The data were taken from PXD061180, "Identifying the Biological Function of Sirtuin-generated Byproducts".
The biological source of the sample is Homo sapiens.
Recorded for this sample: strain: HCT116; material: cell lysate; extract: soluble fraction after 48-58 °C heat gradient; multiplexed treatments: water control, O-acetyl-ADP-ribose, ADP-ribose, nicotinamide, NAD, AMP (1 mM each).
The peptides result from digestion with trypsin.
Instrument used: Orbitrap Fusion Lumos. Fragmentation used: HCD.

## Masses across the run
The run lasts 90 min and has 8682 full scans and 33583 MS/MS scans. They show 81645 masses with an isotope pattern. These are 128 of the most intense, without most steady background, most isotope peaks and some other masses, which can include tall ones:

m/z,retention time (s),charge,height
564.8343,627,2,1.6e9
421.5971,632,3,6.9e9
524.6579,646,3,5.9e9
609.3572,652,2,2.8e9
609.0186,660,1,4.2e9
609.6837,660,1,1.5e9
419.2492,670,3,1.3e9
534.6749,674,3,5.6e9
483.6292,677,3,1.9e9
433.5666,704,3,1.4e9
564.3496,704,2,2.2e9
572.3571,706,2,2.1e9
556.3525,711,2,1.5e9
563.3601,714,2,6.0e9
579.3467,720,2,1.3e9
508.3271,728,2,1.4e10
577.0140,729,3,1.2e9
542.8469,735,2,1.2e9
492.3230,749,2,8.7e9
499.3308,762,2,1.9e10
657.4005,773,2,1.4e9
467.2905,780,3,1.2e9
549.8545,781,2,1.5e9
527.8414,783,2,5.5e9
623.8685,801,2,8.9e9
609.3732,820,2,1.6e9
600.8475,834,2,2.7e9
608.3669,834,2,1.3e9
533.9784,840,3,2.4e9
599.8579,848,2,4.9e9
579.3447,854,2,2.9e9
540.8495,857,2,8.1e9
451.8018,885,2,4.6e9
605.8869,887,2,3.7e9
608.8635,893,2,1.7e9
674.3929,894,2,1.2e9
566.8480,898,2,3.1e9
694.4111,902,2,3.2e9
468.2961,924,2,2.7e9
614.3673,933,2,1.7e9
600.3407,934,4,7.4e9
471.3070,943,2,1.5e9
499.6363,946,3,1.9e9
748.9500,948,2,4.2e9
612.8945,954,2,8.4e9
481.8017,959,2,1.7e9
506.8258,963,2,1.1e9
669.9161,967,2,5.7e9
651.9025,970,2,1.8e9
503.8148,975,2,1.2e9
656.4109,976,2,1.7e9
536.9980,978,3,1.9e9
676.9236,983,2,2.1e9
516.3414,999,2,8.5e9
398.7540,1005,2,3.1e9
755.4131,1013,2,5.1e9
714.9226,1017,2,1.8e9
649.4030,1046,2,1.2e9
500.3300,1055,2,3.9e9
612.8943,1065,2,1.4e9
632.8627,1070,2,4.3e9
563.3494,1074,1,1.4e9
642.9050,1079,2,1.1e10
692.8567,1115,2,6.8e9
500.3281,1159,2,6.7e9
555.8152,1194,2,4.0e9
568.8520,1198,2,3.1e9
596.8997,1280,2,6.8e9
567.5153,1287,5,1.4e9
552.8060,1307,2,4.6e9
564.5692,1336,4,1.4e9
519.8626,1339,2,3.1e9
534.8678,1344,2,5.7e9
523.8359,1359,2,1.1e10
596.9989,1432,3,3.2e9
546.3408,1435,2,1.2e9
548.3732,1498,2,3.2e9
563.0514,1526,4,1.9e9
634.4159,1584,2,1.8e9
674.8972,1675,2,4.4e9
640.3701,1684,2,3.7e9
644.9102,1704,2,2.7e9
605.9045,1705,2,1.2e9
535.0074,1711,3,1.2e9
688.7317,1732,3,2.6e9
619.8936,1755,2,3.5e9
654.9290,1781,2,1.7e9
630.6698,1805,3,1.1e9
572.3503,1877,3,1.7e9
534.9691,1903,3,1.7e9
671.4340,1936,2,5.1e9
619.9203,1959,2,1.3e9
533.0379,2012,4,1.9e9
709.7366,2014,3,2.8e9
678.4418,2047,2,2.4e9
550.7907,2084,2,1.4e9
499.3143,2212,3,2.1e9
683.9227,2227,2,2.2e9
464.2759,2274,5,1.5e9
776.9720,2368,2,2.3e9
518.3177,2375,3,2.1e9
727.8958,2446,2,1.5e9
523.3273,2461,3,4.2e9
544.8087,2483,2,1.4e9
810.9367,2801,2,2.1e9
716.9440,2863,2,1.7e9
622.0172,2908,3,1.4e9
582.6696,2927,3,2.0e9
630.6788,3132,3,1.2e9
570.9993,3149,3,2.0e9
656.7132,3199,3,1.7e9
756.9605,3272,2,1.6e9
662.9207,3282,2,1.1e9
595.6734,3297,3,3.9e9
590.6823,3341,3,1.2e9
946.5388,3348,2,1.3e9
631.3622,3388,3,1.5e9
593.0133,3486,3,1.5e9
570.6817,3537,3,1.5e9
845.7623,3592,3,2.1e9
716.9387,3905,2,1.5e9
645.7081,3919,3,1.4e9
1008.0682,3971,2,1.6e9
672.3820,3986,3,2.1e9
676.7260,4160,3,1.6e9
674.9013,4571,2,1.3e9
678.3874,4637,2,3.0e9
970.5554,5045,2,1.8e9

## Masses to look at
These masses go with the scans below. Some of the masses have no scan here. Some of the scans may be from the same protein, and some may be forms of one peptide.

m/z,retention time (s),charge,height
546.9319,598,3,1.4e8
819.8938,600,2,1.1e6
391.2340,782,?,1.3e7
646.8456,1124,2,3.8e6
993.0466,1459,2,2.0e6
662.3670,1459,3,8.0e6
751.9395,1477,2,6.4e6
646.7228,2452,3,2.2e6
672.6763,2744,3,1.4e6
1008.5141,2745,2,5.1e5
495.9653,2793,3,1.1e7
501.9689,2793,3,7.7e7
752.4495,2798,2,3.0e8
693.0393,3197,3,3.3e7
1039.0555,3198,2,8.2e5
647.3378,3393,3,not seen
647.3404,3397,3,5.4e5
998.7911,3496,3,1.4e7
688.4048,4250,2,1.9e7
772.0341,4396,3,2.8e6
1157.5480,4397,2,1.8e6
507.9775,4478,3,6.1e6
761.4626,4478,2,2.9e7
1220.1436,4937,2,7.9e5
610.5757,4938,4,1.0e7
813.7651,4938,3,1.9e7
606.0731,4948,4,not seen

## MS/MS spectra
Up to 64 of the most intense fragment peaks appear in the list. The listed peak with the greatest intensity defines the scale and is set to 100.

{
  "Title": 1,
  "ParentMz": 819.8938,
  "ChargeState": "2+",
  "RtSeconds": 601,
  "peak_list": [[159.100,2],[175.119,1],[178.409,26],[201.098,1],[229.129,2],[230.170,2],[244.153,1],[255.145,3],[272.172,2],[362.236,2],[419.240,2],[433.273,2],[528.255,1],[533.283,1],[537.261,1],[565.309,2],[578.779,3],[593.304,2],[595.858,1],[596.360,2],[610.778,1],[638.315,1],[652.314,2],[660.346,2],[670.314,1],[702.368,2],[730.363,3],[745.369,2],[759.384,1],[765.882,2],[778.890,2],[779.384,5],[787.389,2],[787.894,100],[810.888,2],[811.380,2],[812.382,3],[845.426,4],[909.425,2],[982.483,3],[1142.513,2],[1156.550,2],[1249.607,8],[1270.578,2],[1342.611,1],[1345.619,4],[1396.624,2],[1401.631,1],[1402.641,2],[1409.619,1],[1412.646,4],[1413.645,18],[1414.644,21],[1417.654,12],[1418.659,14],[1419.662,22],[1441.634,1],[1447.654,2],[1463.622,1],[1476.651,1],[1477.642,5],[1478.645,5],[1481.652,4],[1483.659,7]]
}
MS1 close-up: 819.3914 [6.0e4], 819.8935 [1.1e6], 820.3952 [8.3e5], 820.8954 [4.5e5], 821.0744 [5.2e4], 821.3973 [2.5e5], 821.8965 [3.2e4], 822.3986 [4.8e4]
Proposed sequence: [+304.2071]-GAC[+57.0215]HGQTGM[+15.9949]FPR - very likely
Source protein: Growth factor receptor-bound protein 2 (GRB2, P62993)
Peaks accounted for:
175.119  y1
255.145  y2-NH3
272.172  y2
362.236  b1
419.240  y3
433.273  b2
528.255  b8-H2O++
537.261  b8++
565.309  a3
593.304  b3
610.778  b9++
660.346  y6-CH4SO
702.368  a4
730.363  b4
787.389  b5
787.894  p-CH4SO++
810.888  p-H2O++
811.380  p-NH3++
845.426  y8-CH4SO
909.425  y8
982.483  y9-CH4SO
1142.513  y10-CH4SO
1156.550  b9-CH4SO
1447.654  b11-NH3

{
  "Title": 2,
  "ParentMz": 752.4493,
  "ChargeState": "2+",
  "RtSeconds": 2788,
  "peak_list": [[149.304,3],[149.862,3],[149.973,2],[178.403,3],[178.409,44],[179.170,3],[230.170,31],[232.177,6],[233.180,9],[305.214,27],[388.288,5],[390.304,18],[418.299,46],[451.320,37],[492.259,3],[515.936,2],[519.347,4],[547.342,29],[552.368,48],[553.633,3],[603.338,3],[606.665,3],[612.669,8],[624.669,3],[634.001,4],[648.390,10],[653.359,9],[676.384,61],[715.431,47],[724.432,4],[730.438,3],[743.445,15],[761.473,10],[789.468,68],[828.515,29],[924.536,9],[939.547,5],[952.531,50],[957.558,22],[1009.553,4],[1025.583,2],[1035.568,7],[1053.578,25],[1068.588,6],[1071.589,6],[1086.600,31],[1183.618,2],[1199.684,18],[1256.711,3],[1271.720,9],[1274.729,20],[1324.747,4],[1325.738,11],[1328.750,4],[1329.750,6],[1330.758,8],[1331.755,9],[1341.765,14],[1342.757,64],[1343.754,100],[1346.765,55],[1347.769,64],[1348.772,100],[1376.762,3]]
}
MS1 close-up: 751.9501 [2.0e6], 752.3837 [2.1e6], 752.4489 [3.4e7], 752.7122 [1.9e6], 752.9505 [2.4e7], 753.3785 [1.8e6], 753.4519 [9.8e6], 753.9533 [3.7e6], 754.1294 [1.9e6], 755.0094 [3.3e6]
Proposed sequence: [+304.2071]-LEELYTK[+304.2071] - near certain
Source protein: 26S proteasome non-ATPase regulatory subunit 13 (PSMD13, Q9UNM6)
Peaks accounted for:
305.214  intact tag
390.304  a1
418.299  b1
451.320  y1
519.347  a2
547.342  b2
552.368  y2
648.390  a3
676.384  b3
715.431  y3
743.445  p-H2O++
761.473  a4
789.468  b4
828.515  y4
924.536  a5
939.547  y5-H2O
952.531  b5
957.558  y5
1025.583  a6
1035.568  b6-H2O
1053.578  b6
1068.588  y6-H2O
1086.600  y6

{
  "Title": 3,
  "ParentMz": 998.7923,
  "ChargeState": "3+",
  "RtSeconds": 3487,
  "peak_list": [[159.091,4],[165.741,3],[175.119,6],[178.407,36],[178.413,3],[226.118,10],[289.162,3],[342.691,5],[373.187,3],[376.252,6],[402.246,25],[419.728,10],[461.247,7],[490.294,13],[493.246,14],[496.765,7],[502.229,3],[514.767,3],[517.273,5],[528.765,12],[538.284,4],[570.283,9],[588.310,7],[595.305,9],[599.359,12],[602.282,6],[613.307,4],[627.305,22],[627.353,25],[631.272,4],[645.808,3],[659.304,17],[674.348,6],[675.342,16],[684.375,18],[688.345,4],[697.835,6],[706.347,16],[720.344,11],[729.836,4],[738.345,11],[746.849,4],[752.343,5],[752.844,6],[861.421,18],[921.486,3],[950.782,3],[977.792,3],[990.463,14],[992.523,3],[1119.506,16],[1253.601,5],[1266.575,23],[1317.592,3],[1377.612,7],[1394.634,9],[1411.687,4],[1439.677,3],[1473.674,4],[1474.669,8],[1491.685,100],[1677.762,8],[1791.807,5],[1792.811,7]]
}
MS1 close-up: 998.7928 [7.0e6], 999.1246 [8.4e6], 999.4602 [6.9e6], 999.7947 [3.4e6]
Proposed sequence: [+304.2071]-ANHGPGM[+15.9949]AM[+15.9949]NWPQFEEWSADLNR - near certain
Source protein: Protein kinase C and casein kinase substrate in neurons protein 2 (PACSIN2, Q9UNF0)
Peaks accounted for:
159.091  W immonium
175.119  y1
226.118  internal PQ
289.162  y2
342.691  b4++
373.187  internal PQF
376.252  b1
402.246  y3
419.728  b6++
490.294  b2
493.246  b7++
502.229  internal PQFE
517.273  y4
528.765  b8++
588.310  y5
599.359  a3
602.282  b9++
627.353  b3
631.272  internal PQFEE
659.304  b10++
675.342  y6
684.375  b4
752.343  b11++
752.844  b11++ 13C
861.421  y7
921.486  b7-CH4SO
990.463  y8
992.523  b8-CH4SO
1119.506  y9
1253.601  b10-CH4SO
1266.575  y10
1317.592  b10
1377.612  y11-NH3
1394.634  y11
1439.677  b11-CH4SO
1473.674  y12-H2O
1474.669  y12-NH3
1491.685  y12
1677.762  y13
1791.807  y14
1792.811  y14 13C

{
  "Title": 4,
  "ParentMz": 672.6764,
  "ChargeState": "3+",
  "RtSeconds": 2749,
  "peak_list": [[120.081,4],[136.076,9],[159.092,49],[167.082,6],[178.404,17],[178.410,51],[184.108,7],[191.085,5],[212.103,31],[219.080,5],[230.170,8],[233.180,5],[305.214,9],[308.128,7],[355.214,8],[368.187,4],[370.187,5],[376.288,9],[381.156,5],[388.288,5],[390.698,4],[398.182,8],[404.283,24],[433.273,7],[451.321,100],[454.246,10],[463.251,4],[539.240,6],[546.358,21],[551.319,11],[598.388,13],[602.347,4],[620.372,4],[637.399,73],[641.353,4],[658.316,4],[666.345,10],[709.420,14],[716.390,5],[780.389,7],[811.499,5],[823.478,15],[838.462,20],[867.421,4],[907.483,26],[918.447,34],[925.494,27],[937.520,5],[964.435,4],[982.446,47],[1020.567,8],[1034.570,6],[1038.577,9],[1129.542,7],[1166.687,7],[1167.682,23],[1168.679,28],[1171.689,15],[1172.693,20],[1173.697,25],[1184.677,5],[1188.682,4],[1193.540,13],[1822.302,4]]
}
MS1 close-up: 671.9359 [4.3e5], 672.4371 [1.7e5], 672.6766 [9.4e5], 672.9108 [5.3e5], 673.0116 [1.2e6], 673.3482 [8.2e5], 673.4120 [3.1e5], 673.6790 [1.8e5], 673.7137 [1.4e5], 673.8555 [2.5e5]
Proposed sequence: [+304.2071]-VM[+15.9949]DNSDPNWWK[+304.2071] - near certain
Source protein: Growth factor receptor-bound protein 2 (GRB2, P62993)
Peaks accounted for:
159.092  W immonium
184.108  internal PN-CO
212.103  internal PN
305.214  intact tag
376.288  a1
398.182  internal PNW
404.283  b1
451.321  y1
551.319  b2
602.347  b3-CH4SO
620.372  y2-NH3
637.399  y2
666.345  b3
716.390  b4-CH4SO
780.389  b4
823.478  y3
867.421  b5
918.447  b6-CH4SO
937.520  y4
964.435  b6-H2O
982.446  b6
1034.570  y5
1129.542  b8-CH4SO
1193.540  b8

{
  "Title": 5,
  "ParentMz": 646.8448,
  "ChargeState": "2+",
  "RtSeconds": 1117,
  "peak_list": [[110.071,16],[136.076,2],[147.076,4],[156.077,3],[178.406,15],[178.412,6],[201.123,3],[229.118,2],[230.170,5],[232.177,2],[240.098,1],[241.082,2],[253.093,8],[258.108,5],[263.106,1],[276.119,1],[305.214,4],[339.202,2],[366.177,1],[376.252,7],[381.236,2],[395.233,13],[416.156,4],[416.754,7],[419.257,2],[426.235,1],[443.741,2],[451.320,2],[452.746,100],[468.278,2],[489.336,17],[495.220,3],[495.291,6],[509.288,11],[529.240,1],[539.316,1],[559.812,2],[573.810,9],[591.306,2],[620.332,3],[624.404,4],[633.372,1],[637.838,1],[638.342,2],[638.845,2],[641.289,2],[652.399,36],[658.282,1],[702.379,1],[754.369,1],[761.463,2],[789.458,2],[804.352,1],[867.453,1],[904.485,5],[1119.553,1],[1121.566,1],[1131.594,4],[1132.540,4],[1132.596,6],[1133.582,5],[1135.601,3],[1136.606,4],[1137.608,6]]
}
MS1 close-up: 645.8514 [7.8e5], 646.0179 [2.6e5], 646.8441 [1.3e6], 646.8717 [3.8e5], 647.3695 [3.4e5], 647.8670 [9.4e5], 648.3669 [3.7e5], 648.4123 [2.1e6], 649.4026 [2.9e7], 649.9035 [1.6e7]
Proposed sequence: [+304.2071]-AIYHDLEQ - near certain
Source protein: Protein kinase C and casein kinase substrate in neurons protein 2 (PACSIN2, Q9UNF0)
Peaks accounted for:
110.071  H immonium
136.076  Y immonium
147.076  y1
201.123  internal DL-CO
229.118  internal DL
253.093  internal HD
258.108  y2-H2O
276.119  y2
305.214  intact tag
366.177  internal HDL
376.252  b1
395.233  b4++
416.156  internal YHD
443.741  b5-H2O++
452.746  b5++
489.336  b2
495.220  internal HDLE
509.288  b6++
529.240  internal IYHD
573.810  b7++
624.404  a3
637.838  p-H2O++
638.342  p-H2O++ 13C
638.845  p-H2O++ 13C2
641.289  y5
652.399  b3
761.463  a4
789.458  b4
804.352  y6
904.485  b5

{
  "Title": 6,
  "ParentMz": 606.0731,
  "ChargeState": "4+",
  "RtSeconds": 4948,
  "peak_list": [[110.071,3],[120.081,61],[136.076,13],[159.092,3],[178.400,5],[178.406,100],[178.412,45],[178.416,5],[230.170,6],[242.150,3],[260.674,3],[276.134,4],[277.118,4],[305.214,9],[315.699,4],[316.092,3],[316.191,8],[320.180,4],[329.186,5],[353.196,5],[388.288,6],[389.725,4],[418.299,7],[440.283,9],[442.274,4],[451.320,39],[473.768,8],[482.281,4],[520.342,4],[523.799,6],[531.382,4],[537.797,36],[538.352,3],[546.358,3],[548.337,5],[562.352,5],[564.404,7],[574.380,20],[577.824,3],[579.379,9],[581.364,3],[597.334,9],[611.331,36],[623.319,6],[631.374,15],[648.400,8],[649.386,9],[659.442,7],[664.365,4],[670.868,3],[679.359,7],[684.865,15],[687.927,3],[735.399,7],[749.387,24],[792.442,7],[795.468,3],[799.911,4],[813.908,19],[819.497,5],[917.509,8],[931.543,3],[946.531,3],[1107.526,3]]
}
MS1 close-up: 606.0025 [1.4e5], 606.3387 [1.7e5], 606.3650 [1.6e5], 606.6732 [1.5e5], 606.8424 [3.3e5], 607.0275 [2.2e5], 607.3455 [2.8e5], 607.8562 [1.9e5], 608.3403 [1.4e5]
Proposed sequence: [+304.2071]-REDIQQFFEEFQS[-18.0106]K[+304.2071] - very likely
Source protein: Putative E3 ubiquitin-protein ligase UBR7 (UBR7, Q8N806)
Peaks accounted for:
120.081  F immonium
242.150  internal IQ
260.674  y2++
276.134  internal QF
277.118  internal FE
305.214  intact tag
315.699  y3-H2O++
316.191  y3-NH3++
353.196  b3++
389.725  y4-NH3++
451.320  y1
473.768  b5++
520.342  y2
537.797  b6++
611.331  b7++
631.374  y3-NH3
648.400  y3
684.865  b8++
749.387  b9++
795.468  y4
813.908  b10++
946.531  b5

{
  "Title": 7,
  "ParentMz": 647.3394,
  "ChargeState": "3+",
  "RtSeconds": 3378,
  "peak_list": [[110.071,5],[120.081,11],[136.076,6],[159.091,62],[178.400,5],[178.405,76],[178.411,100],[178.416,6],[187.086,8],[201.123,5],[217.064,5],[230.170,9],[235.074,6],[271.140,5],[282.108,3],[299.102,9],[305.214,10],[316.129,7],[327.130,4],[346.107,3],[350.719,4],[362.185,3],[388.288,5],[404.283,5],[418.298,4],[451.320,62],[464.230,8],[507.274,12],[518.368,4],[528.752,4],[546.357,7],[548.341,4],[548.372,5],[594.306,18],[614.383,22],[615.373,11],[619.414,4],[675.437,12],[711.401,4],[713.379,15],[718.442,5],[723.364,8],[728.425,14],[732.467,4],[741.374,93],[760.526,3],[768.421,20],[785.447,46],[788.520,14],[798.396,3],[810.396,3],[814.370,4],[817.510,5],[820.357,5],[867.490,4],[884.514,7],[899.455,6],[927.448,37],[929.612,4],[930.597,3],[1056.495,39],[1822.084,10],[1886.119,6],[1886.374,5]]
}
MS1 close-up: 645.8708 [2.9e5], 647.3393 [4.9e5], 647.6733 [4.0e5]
Proposed sequence: [+304.2071]-SDSFWEVGNYK[+304.2071] - near certain
Source protein: Protein kinase C and casein kinase substrate in neurons protein 2 (PACSIN2, Q9UNF0)
Peaks accounted for:
120.081  F immonium
136.076  Y immonium
159.091  W immonium
271.140  internal VGN
305.214  intact tag
316.129  internal WE
451.320  y1
507.274  b2
594.306  b3
614.383  y2
711.401  y3-NH3
713.379  a4
723.364  b4-H2O
728.425  y3
741.374  b4
768.421  y4-NH3
785.447  y4
867.490  y5-NH3
884.514  y5
899.455  a5
927.448  b5
1056.495  b6

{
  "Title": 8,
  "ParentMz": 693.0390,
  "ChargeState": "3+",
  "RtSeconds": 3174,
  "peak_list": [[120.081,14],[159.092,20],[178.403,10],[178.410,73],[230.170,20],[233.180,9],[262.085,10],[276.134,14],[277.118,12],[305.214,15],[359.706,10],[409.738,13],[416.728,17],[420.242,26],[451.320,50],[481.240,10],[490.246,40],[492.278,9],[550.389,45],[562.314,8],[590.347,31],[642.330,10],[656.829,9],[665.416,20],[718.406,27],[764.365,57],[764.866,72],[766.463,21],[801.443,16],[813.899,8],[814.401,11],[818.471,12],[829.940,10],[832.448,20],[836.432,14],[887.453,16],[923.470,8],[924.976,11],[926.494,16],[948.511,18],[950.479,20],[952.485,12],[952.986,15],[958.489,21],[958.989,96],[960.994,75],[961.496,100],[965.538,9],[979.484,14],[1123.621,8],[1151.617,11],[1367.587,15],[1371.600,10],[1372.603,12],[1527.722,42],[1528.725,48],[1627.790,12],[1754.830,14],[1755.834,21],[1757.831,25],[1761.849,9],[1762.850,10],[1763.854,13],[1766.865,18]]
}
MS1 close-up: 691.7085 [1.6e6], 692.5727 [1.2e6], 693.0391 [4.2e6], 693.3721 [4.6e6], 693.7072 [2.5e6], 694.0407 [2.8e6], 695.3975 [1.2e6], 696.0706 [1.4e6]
Proposed sequence: [+304.2071]-DRLEFWC[+57.0215]TDVK[+304.2071] - near certain
Source protein: 26S proteasome non-ATPase regulatory subunit 13 (PSMD13, Q9UNM6)
Peaks accounted for:
120.081  F immonium
159.092  W immonium
305.214  intact tag
409.738  b4++
420.242  b1
451.320  y1
550.389  y2
665.416  y3
764.365  b9++
764.866  b9++ 13C
766.463  y4
801.443  b4-NH3
813.899  b10++
814.401  b10++ 13C
818.471  b4
926.494  y5
948.511  b5-NH3
965.538  b5
1123.621  a6
1151.617  b6
1527.722  b9
1528.725  b9 13C

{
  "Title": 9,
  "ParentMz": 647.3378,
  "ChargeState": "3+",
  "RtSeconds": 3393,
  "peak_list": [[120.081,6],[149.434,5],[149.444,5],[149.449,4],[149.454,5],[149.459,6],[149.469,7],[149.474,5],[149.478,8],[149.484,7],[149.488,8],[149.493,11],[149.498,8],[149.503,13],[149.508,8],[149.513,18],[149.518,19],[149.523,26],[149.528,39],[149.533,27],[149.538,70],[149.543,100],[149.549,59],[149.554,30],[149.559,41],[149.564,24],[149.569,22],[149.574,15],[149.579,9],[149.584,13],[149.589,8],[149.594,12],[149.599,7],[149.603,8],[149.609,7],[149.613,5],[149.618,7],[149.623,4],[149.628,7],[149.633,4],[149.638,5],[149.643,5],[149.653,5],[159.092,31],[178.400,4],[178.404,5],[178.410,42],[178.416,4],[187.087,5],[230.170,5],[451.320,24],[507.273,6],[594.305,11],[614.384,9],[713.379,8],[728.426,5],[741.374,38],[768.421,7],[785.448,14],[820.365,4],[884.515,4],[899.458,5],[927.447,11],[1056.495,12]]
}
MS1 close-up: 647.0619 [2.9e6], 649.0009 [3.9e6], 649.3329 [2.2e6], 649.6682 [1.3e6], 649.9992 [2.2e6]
The same precursor as scan 7 and at about the same time. Recurring here: that scan's b4, b5, b6, y1, y2, y3, y4 and y5.
Proposed sequence: [+304.2071]-SDSFWEVGNYK[+304.2071] - near certain
Source protein: Protein kinase C and casein kinase substrate in neurons protein 2 (PACSIN2, Q9UNF0)
Peaks accounted for:
120.081  F immonium
159.092  W immonium
451.320  y1
507.273  b2
594.305  b3
614.384  y2
713.379  a4
728.426  y3
741.374  b4
768.421  y4-NH3
785.448  y4
884.515  y5
899.458  a5
927.447  b5
1056.495  b6

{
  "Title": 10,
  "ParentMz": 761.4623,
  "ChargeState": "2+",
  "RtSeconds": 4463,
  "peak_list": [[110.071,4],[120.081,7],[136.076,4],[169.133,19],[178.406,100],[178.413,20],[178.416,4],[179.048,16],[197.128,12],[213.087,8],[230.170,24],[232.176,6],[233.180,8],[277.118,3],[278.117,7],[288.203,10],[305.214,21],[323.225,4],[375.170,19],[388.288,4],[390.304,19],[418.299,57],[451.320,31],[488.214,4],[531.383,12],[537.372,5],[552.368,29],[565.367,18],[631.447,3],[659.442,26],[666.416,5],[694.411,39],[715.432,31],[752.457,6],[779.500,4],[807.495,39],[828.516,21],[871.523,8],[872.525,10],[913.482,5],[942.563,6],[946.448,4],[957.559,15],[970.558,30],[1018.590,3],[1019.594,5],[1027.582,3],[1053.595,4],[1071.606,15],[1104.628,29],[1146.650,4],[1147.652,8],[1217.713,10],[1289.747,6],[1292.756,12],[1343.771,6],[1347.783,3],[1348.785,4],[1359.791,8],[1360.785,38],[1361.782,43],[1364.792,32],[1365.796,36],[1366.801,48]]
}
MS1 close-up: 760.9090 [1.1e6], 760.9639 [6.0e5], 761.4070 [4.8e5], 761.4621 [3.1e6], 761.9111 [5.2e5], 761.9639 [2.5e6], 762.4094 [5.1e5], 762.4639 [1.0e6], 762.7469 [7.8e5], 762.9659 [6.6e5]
Proposed sequence: [+304.2071]-LFELYTK[+304.2071] - near certain
Source protein: Putative E3 ubiquitin-protein ligase UBR7 (UBR7, Q8N806)
Peaks accounted for:
120.081  F immonium
136.076  Y immonium
305.214  intact tag
390.304  a1
418.299  b1
451.320  y1
537.372  a2
552.368  y2
565.367  b2
666.416  a3
694.411  b3
715.432  y3
752.457  p-H2O++
779.500  a4
807.495  b4
828.516  y4
942.563  a5
957.559  y5
970.558  b5
1053.595  b6-H2O
1071.606  b6
1104.628  y6

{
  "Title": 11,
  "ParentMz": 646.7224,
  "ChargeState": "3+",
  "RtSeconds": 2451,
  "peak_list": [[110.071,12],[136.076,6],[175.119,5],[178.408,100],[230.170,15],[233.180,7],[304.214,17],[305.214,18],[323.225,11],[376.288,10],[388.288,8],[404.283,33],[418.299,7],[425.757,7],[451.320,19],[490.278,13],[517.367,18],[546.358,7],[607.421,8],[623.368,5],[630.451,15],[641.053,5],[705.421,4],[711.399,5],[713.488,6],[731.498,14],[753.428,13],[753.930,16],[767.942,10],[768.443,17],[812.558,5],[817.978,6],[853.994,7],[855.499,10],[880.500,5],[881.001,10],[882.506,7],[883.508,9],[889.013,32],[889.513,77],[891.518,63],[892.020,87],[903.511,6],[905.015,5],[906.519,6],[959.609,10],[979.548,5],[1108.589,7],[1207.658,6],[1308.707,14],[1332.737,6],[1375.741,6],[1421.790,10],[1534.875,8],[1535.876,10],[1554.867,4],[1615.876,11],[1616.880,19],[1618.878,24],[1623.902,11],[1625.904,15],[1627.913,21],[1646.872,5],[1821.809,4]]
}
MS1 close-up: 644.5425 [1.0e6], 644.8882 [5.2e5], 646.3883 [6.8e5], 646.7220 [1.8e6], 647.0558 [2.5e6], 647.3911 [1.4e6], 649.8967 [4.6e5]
Proposed sequence: [+304.2071]-VLLTVEEQDRK[+304.2071] - near certain
Source protein: Heat shock 70 kDa protein 13 (HSPA13, P48723)
Peaks accounted for:
304.214  y2++
305.214  intact tag
376.288  a1
404.283  b1
425.757  y4++
451.320  y1
490.278  y5++
517.367  b2
607.421  y2
630.451  b3
641.053  p-NH3+++
705.421  y3-NH3
711.399  y9++
713.488  b4-H2O
731.498  b4
767.942  y10++
768.443  y10++ 13C
812.558  b5-H2O
959.609  b6
979.548  y5
1108.589  y6
1207.658  y7
1308.707  y8
1421.790  y9
1534.875  y10
1535.876  y10 13C

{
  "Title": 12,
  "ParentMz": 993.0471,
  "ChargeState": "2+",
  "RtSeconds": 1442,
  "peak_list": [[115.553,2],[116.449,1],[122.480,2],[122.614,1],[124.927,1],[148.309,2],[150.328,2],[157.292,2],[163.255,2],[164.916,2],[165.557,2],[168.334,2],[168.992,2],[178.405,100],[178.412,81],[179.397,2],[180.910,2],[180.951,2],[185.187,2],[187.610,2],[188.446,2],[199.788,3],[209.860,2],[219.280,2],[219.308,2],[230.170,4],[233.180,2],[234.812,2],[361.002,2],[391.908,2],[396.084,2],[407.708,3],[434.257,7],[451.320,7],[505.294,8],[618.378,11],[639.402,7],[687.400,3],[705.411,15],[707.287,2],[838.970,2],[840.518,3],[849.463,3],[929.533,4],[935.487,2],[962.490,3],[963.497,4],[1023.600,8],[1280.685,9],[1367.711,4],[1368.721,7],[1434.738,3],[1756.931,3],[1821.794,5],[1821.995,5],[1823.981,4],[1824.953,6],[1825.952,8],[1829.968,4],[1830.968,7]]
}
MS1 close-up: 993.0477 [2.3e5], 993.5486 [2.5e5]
Proposed sequence: [+304.2071]-EALSPC[+57.0215]PSTVSTK[+304.2071] - near certain
Source protein: Calmodulin-regulated spectrin-associated protein 2 (CAMSAP2, Q08AD1)
Peaks accounted for:
434.257  b1
451.320  y1
505.294  b2
618.378  b3
639.402  y3
687.400  b4-H2O
705.411  b4
962.490  b6
1023.600  y7
1280.685  y9
1367.711  y10

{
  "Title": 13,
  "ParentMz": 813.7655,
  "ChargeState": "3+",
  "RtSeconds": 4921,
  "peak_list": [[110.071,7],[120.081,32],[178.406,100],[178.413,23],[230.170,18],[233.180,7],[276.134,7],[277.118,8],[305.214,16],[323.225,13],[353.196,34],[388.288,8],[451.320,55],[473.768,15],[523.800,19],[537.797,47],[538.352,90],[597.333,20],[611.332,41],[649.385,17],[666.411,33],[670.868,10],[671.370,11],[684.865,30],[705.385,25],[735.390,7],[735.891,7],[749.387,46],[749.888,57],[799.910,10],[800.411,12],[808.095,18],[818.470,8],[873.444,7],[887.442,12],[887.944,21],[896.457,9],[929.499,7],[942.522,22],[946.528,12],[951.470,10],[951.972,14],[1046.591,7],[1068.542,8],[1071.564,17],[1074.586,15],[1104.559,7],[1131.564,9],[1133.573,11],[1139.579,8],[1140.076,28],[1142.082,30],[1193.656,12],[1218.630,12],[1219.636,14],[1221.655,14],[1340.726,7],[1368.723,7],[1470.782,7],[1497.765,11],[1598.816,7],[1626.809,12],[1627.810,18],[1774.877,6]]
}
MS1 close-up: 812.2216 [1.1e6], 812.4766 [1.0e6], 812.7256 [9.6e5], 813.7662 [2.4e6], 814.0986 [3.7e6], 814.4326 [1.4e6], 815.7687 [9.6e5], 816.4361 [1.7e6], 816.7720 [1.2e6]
Against scan 6, the neutral mass is about 18.01 Da heavier. The peaks in common include scan 6's b3++, b5, b5++, b6++, b7++, b8++, b9++ and y1. Moved by the same mass: that scan's y2 to 538.352, y3 to 666.411.
Proposed sequence: [+304.2071]-REDIQQFFEEFQSK[+304.2071] - near certain
Source protein: Putative E3 ubiquitin-protein ligase UBR7 (UBR7, Q8N806)
Peaks accounted for:
120.081  F immonium
276.134  internal QF
277.118  internal FE
305.214  intact tag
353.196  b3++
451.320  y1
473.768  b5++
537.797  b6++
538.352  y2
611.332  b7++
649.385  y3-NH3
666.411  y3
684.865  b8++
705.385  b3
749.387  b9++
749.888  b9++ 13C
808.095  p-NH3+++
818.470  b4
887.442  b11++
887.944  b11++ 13C
929.499  b5-NH3
942.522  y5
946.528  b5
951.470  b12++
951.972  b12++ 13C
1046.591  a6
1071.564  y6
1074.586  b6
1193.656  a7
1218.630  y7
1219.636  y7 13C
1221.655  b7
1340.726  a8
1368.723  b8
1497.765  b9
1598.816  a10
1626.809  b10
1627.810  b10 13C

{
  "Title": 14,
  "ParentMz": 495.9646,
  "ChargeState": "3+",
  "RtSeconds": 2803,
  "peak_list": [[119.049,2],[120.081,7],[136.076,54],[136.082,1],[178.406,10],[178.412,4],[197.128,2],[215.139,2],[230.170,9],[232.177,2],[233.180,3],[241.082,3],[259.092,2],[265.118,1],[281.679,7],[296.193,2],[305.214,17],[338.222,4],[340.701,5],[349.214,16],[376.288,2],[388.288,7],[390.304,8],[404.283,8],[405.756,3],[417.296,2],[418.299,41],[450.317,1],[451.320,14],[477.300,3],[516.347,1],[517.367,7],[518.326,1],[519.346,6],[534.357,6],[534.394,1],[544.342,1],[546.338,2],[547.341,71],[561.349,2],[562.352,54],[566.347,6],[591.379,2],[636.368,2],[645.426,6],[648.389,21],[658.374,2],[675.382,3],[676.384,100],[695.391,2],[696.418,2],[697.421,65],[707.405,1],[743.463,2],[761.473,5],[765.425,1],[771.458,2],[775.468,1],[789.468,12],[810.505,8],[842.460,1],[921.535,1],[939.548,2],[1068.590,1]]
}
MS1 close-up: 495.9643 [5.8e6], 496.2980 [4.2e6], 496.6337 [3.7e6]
Relative to scan 2, the neutral mass is about 18.01 Da lighter. Shared peaks include scan 2's b1, b2, b3, b4 and y1. Shifted by that mass: scan 2's y2 to 534.357, y3 to 697.421, y4 to 810.505, y5 to 939.548, y6 to 1068.590.
Proposed sequence: [+304.2071]-LEELYT[-18.0106]K[+304.2071] - very likely
Source protein: 26S proteasome non-ATPase regulatory subunit 13 (PSMD13, Q9UNM6)
Peaks accounted for:
136.076  Y immonium
241.082  internal EE-H2O
259.092  internal EE
305.214  intact tag
340.701  y3-NH3++
349.214  y3++
390.304  a1
405.756  y4++
418.299  b1
451.320  y1
516.347  y2-H2O
519.346  a2
534.357  y2
547.341  b2
648.389  a3
658.374  b3-H2O
676.384  b3
697.421  y3
761.473  a4
771.458  b4-H2O
789.468  b4
810.505  y4
921.535  y5-H2O
939.548  y5
1068.590  y6

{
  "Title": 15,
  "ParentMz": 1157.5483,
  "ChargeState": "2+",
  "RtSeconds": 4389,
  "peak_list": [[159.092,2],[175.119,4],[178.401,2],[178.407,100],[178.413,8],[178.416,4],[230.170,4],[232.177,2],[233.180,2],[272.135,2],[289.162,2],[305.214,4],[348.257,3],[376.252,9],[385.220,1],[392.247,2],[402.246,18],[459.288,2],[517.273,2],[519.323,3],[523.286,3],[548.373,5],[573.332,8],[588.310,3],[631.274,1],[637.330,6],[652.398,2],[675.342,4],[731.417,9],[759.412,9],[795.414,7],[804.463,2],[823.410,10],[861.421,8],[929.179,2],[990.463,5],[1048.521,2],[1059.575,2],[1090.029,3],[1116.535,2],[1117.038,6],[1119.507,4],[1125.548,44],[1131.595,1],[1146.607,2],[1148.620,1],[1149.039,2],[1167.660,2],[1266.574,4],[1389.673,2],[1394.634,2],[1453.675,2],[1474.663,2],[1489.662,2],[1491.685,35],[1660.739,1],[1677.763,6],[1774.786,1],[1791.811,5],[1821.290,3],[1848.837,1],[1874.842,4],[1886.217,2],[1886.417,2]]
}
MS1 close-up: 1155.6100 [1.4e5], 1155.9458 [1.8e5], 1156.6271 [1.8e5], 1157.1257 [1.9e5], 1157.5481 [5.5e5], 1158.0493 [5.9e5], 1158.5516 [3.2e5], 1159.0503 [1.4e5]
Compared with scan 3, this peptide measures about 680.27 Da lighter. Recurring here: scan 3's y7, y8, y9, y10, y11, y12, y13 and y14. Shifted by that mass: scan 3's b10 to 637.330 (b3 here).
Proposed sequence: [+304.2071]-AM[+15.9949]NWPQFEEWSADLNR - near certain
Source protein: Protein kinase C and casein kinase substrate in neurons protein 2 (PACSIN2, Q9UNF0)
Peaks accounted for:
159.092  W immonium
175.119  y1
272.135  y2-NH3
289.162  y2
305.214  intact tag
348.257  a1
376.252  b1
385.220  y3-NH3
402.246  y3
459.288  b2-CH4SO
517.273  y4
523.286  b2
573.332  b3-CH4SO
588.310  y5
631.274  internal PQFEE
637.330  b3
675.342  y6
759.412  b4-CH4SO
795.414  a4
823.410  b4
861.421  y7
990.463  y8
1048.521  b6
1119.507  y9
1125.548  p-CH4SO++
1131.595  b7-CH4SO
1149.039  p-NH3++
1266.574  y10
1389.673  b9-CH4SO
1394.634  y11
1453.675  b9
1474.663  y12-NH3
1491.685  y12
1660.739  y13-NH3
1677.763  y13
1774.786  y14-NH3
1791.811  y14
1874.842  y15-CH4SO

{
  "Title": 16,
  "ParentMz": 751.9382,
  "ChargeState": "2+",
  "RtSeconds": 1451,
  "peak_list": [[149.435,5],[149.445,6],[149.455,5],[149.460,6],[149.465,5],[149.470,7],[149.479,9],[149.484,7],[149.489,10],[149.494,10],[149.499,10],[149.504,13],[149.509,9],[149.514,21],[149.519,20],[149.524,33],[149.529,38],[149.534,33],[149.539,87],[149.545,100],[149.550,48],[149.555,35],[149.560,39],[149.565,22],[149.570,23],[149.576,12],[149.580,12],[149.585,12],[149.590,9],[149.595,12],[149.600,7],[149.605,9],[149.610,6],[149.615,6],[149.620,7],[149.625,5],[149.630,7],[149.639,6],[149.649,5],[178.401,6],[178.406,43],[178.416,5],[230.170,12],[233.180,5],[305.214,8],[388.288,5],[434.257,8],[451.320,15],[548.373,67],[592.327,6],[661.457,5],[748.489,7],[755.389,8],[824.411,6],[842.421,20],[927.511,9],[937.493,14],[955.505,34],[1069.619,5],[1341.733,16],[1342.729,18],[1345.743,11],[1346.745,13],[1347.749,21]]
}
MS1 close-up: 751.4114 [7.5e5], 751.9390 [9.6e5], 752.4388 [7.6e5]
Proposed sequence: [+304.2071]-EGTYSLPK[+304.2071] - near certain
Source protein: Ganglioside GM2 activator (GM2A, P17900)
Peaks accounted for:
305.214  intact tag
434.257  b1
451.320  y1
548.373  y2
592.327  b3
661.457  y3
748.489  y4
755.389  b4
824.411  b5-H2O
842.421  b5
927.511  a6
937.493  b6-H2O
955.505  b6
1069.619  y7

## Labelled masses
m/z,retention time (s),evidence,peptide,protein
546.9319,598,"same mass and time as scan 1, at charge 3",[+304.2071]-GAC[+57.0215]HGQTGM[+15.9949]FPR,GRB2
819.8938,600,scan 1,[+304.2071]-GAC[+57.0215]HGQTGM[+15.9949]FPR,GRB2
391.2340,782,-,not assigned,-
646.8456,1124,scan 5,[+304.2071]-AIYHDLEQ,PACSIN2
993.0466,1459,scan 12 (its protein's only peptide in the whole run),[+304.2071]-EALSPC[+57.0215]PSTVSTK[+304.2071],CAMSAP2 (rests on one peptide)
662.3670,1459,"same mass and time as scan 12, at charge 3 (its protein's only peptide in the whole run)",[+304.2071]-EALSPC[+57.0215]PSTVSTK[+304.2071],CAMSAP2 (rests on one peptide)
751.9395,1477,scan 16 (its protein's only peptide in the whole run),[+304.2071]-EGTYSLPK[+304.2071],GM2A (rests on one peptide)
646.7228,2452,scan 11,[+304.2071]-VLLTVEEQDRK[+304.2071],HSPA13
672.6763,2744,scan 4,[+304.2071]-VM[+15.9949]DNSDPNWWK[+304.2071],GRB2
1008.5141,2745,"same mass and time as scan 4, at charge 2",[+304.2071]-VM[+15.9949]DNSDPNWWK[+304.2071],GRB2
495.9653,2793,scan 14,[+304.2071]-LEELYT[-18.0106]K[+304.2071],PSMD13
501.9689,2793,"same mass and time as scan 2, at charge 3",[+304.2071]-LEELYTK[+304.2071],PSMD13
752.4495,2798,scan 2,[+304.2071]-LEELYTK[+304.2071],PSMD13
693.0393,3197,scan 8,[+304.2071]-DRLEFWC[+57.0215]TDVK[+304.2071],PSMD13
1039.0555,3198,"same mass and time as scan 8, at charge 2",[+304.2071]-DRLEFWC[+57.0215]TDVK[+304.2071],PSMD13
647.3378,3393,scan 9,[+304.2071]-SDSFWEVGNYK[+304.2071],PACSIN2
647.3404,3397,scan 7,[+304.2071]-SDSFWEVGNYK[+304.2071],PACSIN2
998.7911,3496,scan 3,[+304.2071]-ANHGPGM[+15.9949]AM[+15.9949]NWPQFEEWSADLNR,PACSIN2
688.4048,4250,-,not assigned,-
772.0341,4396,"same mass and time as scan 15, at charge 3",[+304.2071]-AM[+15.9949]NWPQFEEWSADLNR,PACSIN2
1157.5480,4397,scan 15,[+304.2071]-AM[+15.9949]NWPQFEEWSADLNR,PACSIN2
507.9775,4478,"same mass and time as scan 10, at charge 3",[+304.2071]-LFELYTK[+304.2071],UBR7
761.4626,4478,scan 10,[+304.2071]-LFELYTK[+304.2071],UBR7
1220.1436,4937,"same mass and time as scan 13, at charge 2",[+304.2071]-REDIQQFFEEFQSK[+304.2071],UBR7
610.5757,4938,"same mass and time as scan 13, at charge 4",[+304.2071]-REDIQQFFEEFQSK[+304.2071],UBR7
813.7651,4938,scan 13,[+304.2071]-REDIQQFFEEFQSK[+304.2071],UBR7
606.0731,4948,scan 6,[+304.2071]-REDIQQFFEEFQS[-18.0106]K[+304.2071],UBR7

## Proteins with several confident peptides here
- Scans 1 and 4: 2 peptides of Growth factor receptor-bound protein 2 (GRB2, P62993). These scans cover residues 185-207 of its 217 residues.
- Scans 2, 8 and 14: 2 peptides of 26S proteasome non-ATPase regulatory subunit 13 (PSMD13, Q9UNM6). These scans cover residues 25-31 and 351-361 of its 376 residues.
- Scans 3, 5, 7, 9 and 15: 4 peptides of Protein kinase C and casein kinase substrate in neurons protein 2 (PACSIN2, Q9UNF0). These scans cover residues 15-25, 265-272 and 288-310 of its 486 residues.
- Scans 6, 10 and 13: 2 peptides of Putative E3 ubiquitin-protein ligase UBR7 (UBR7, Q8N806). These scans cover residues 88-94 and 399-412 of its 425 residues.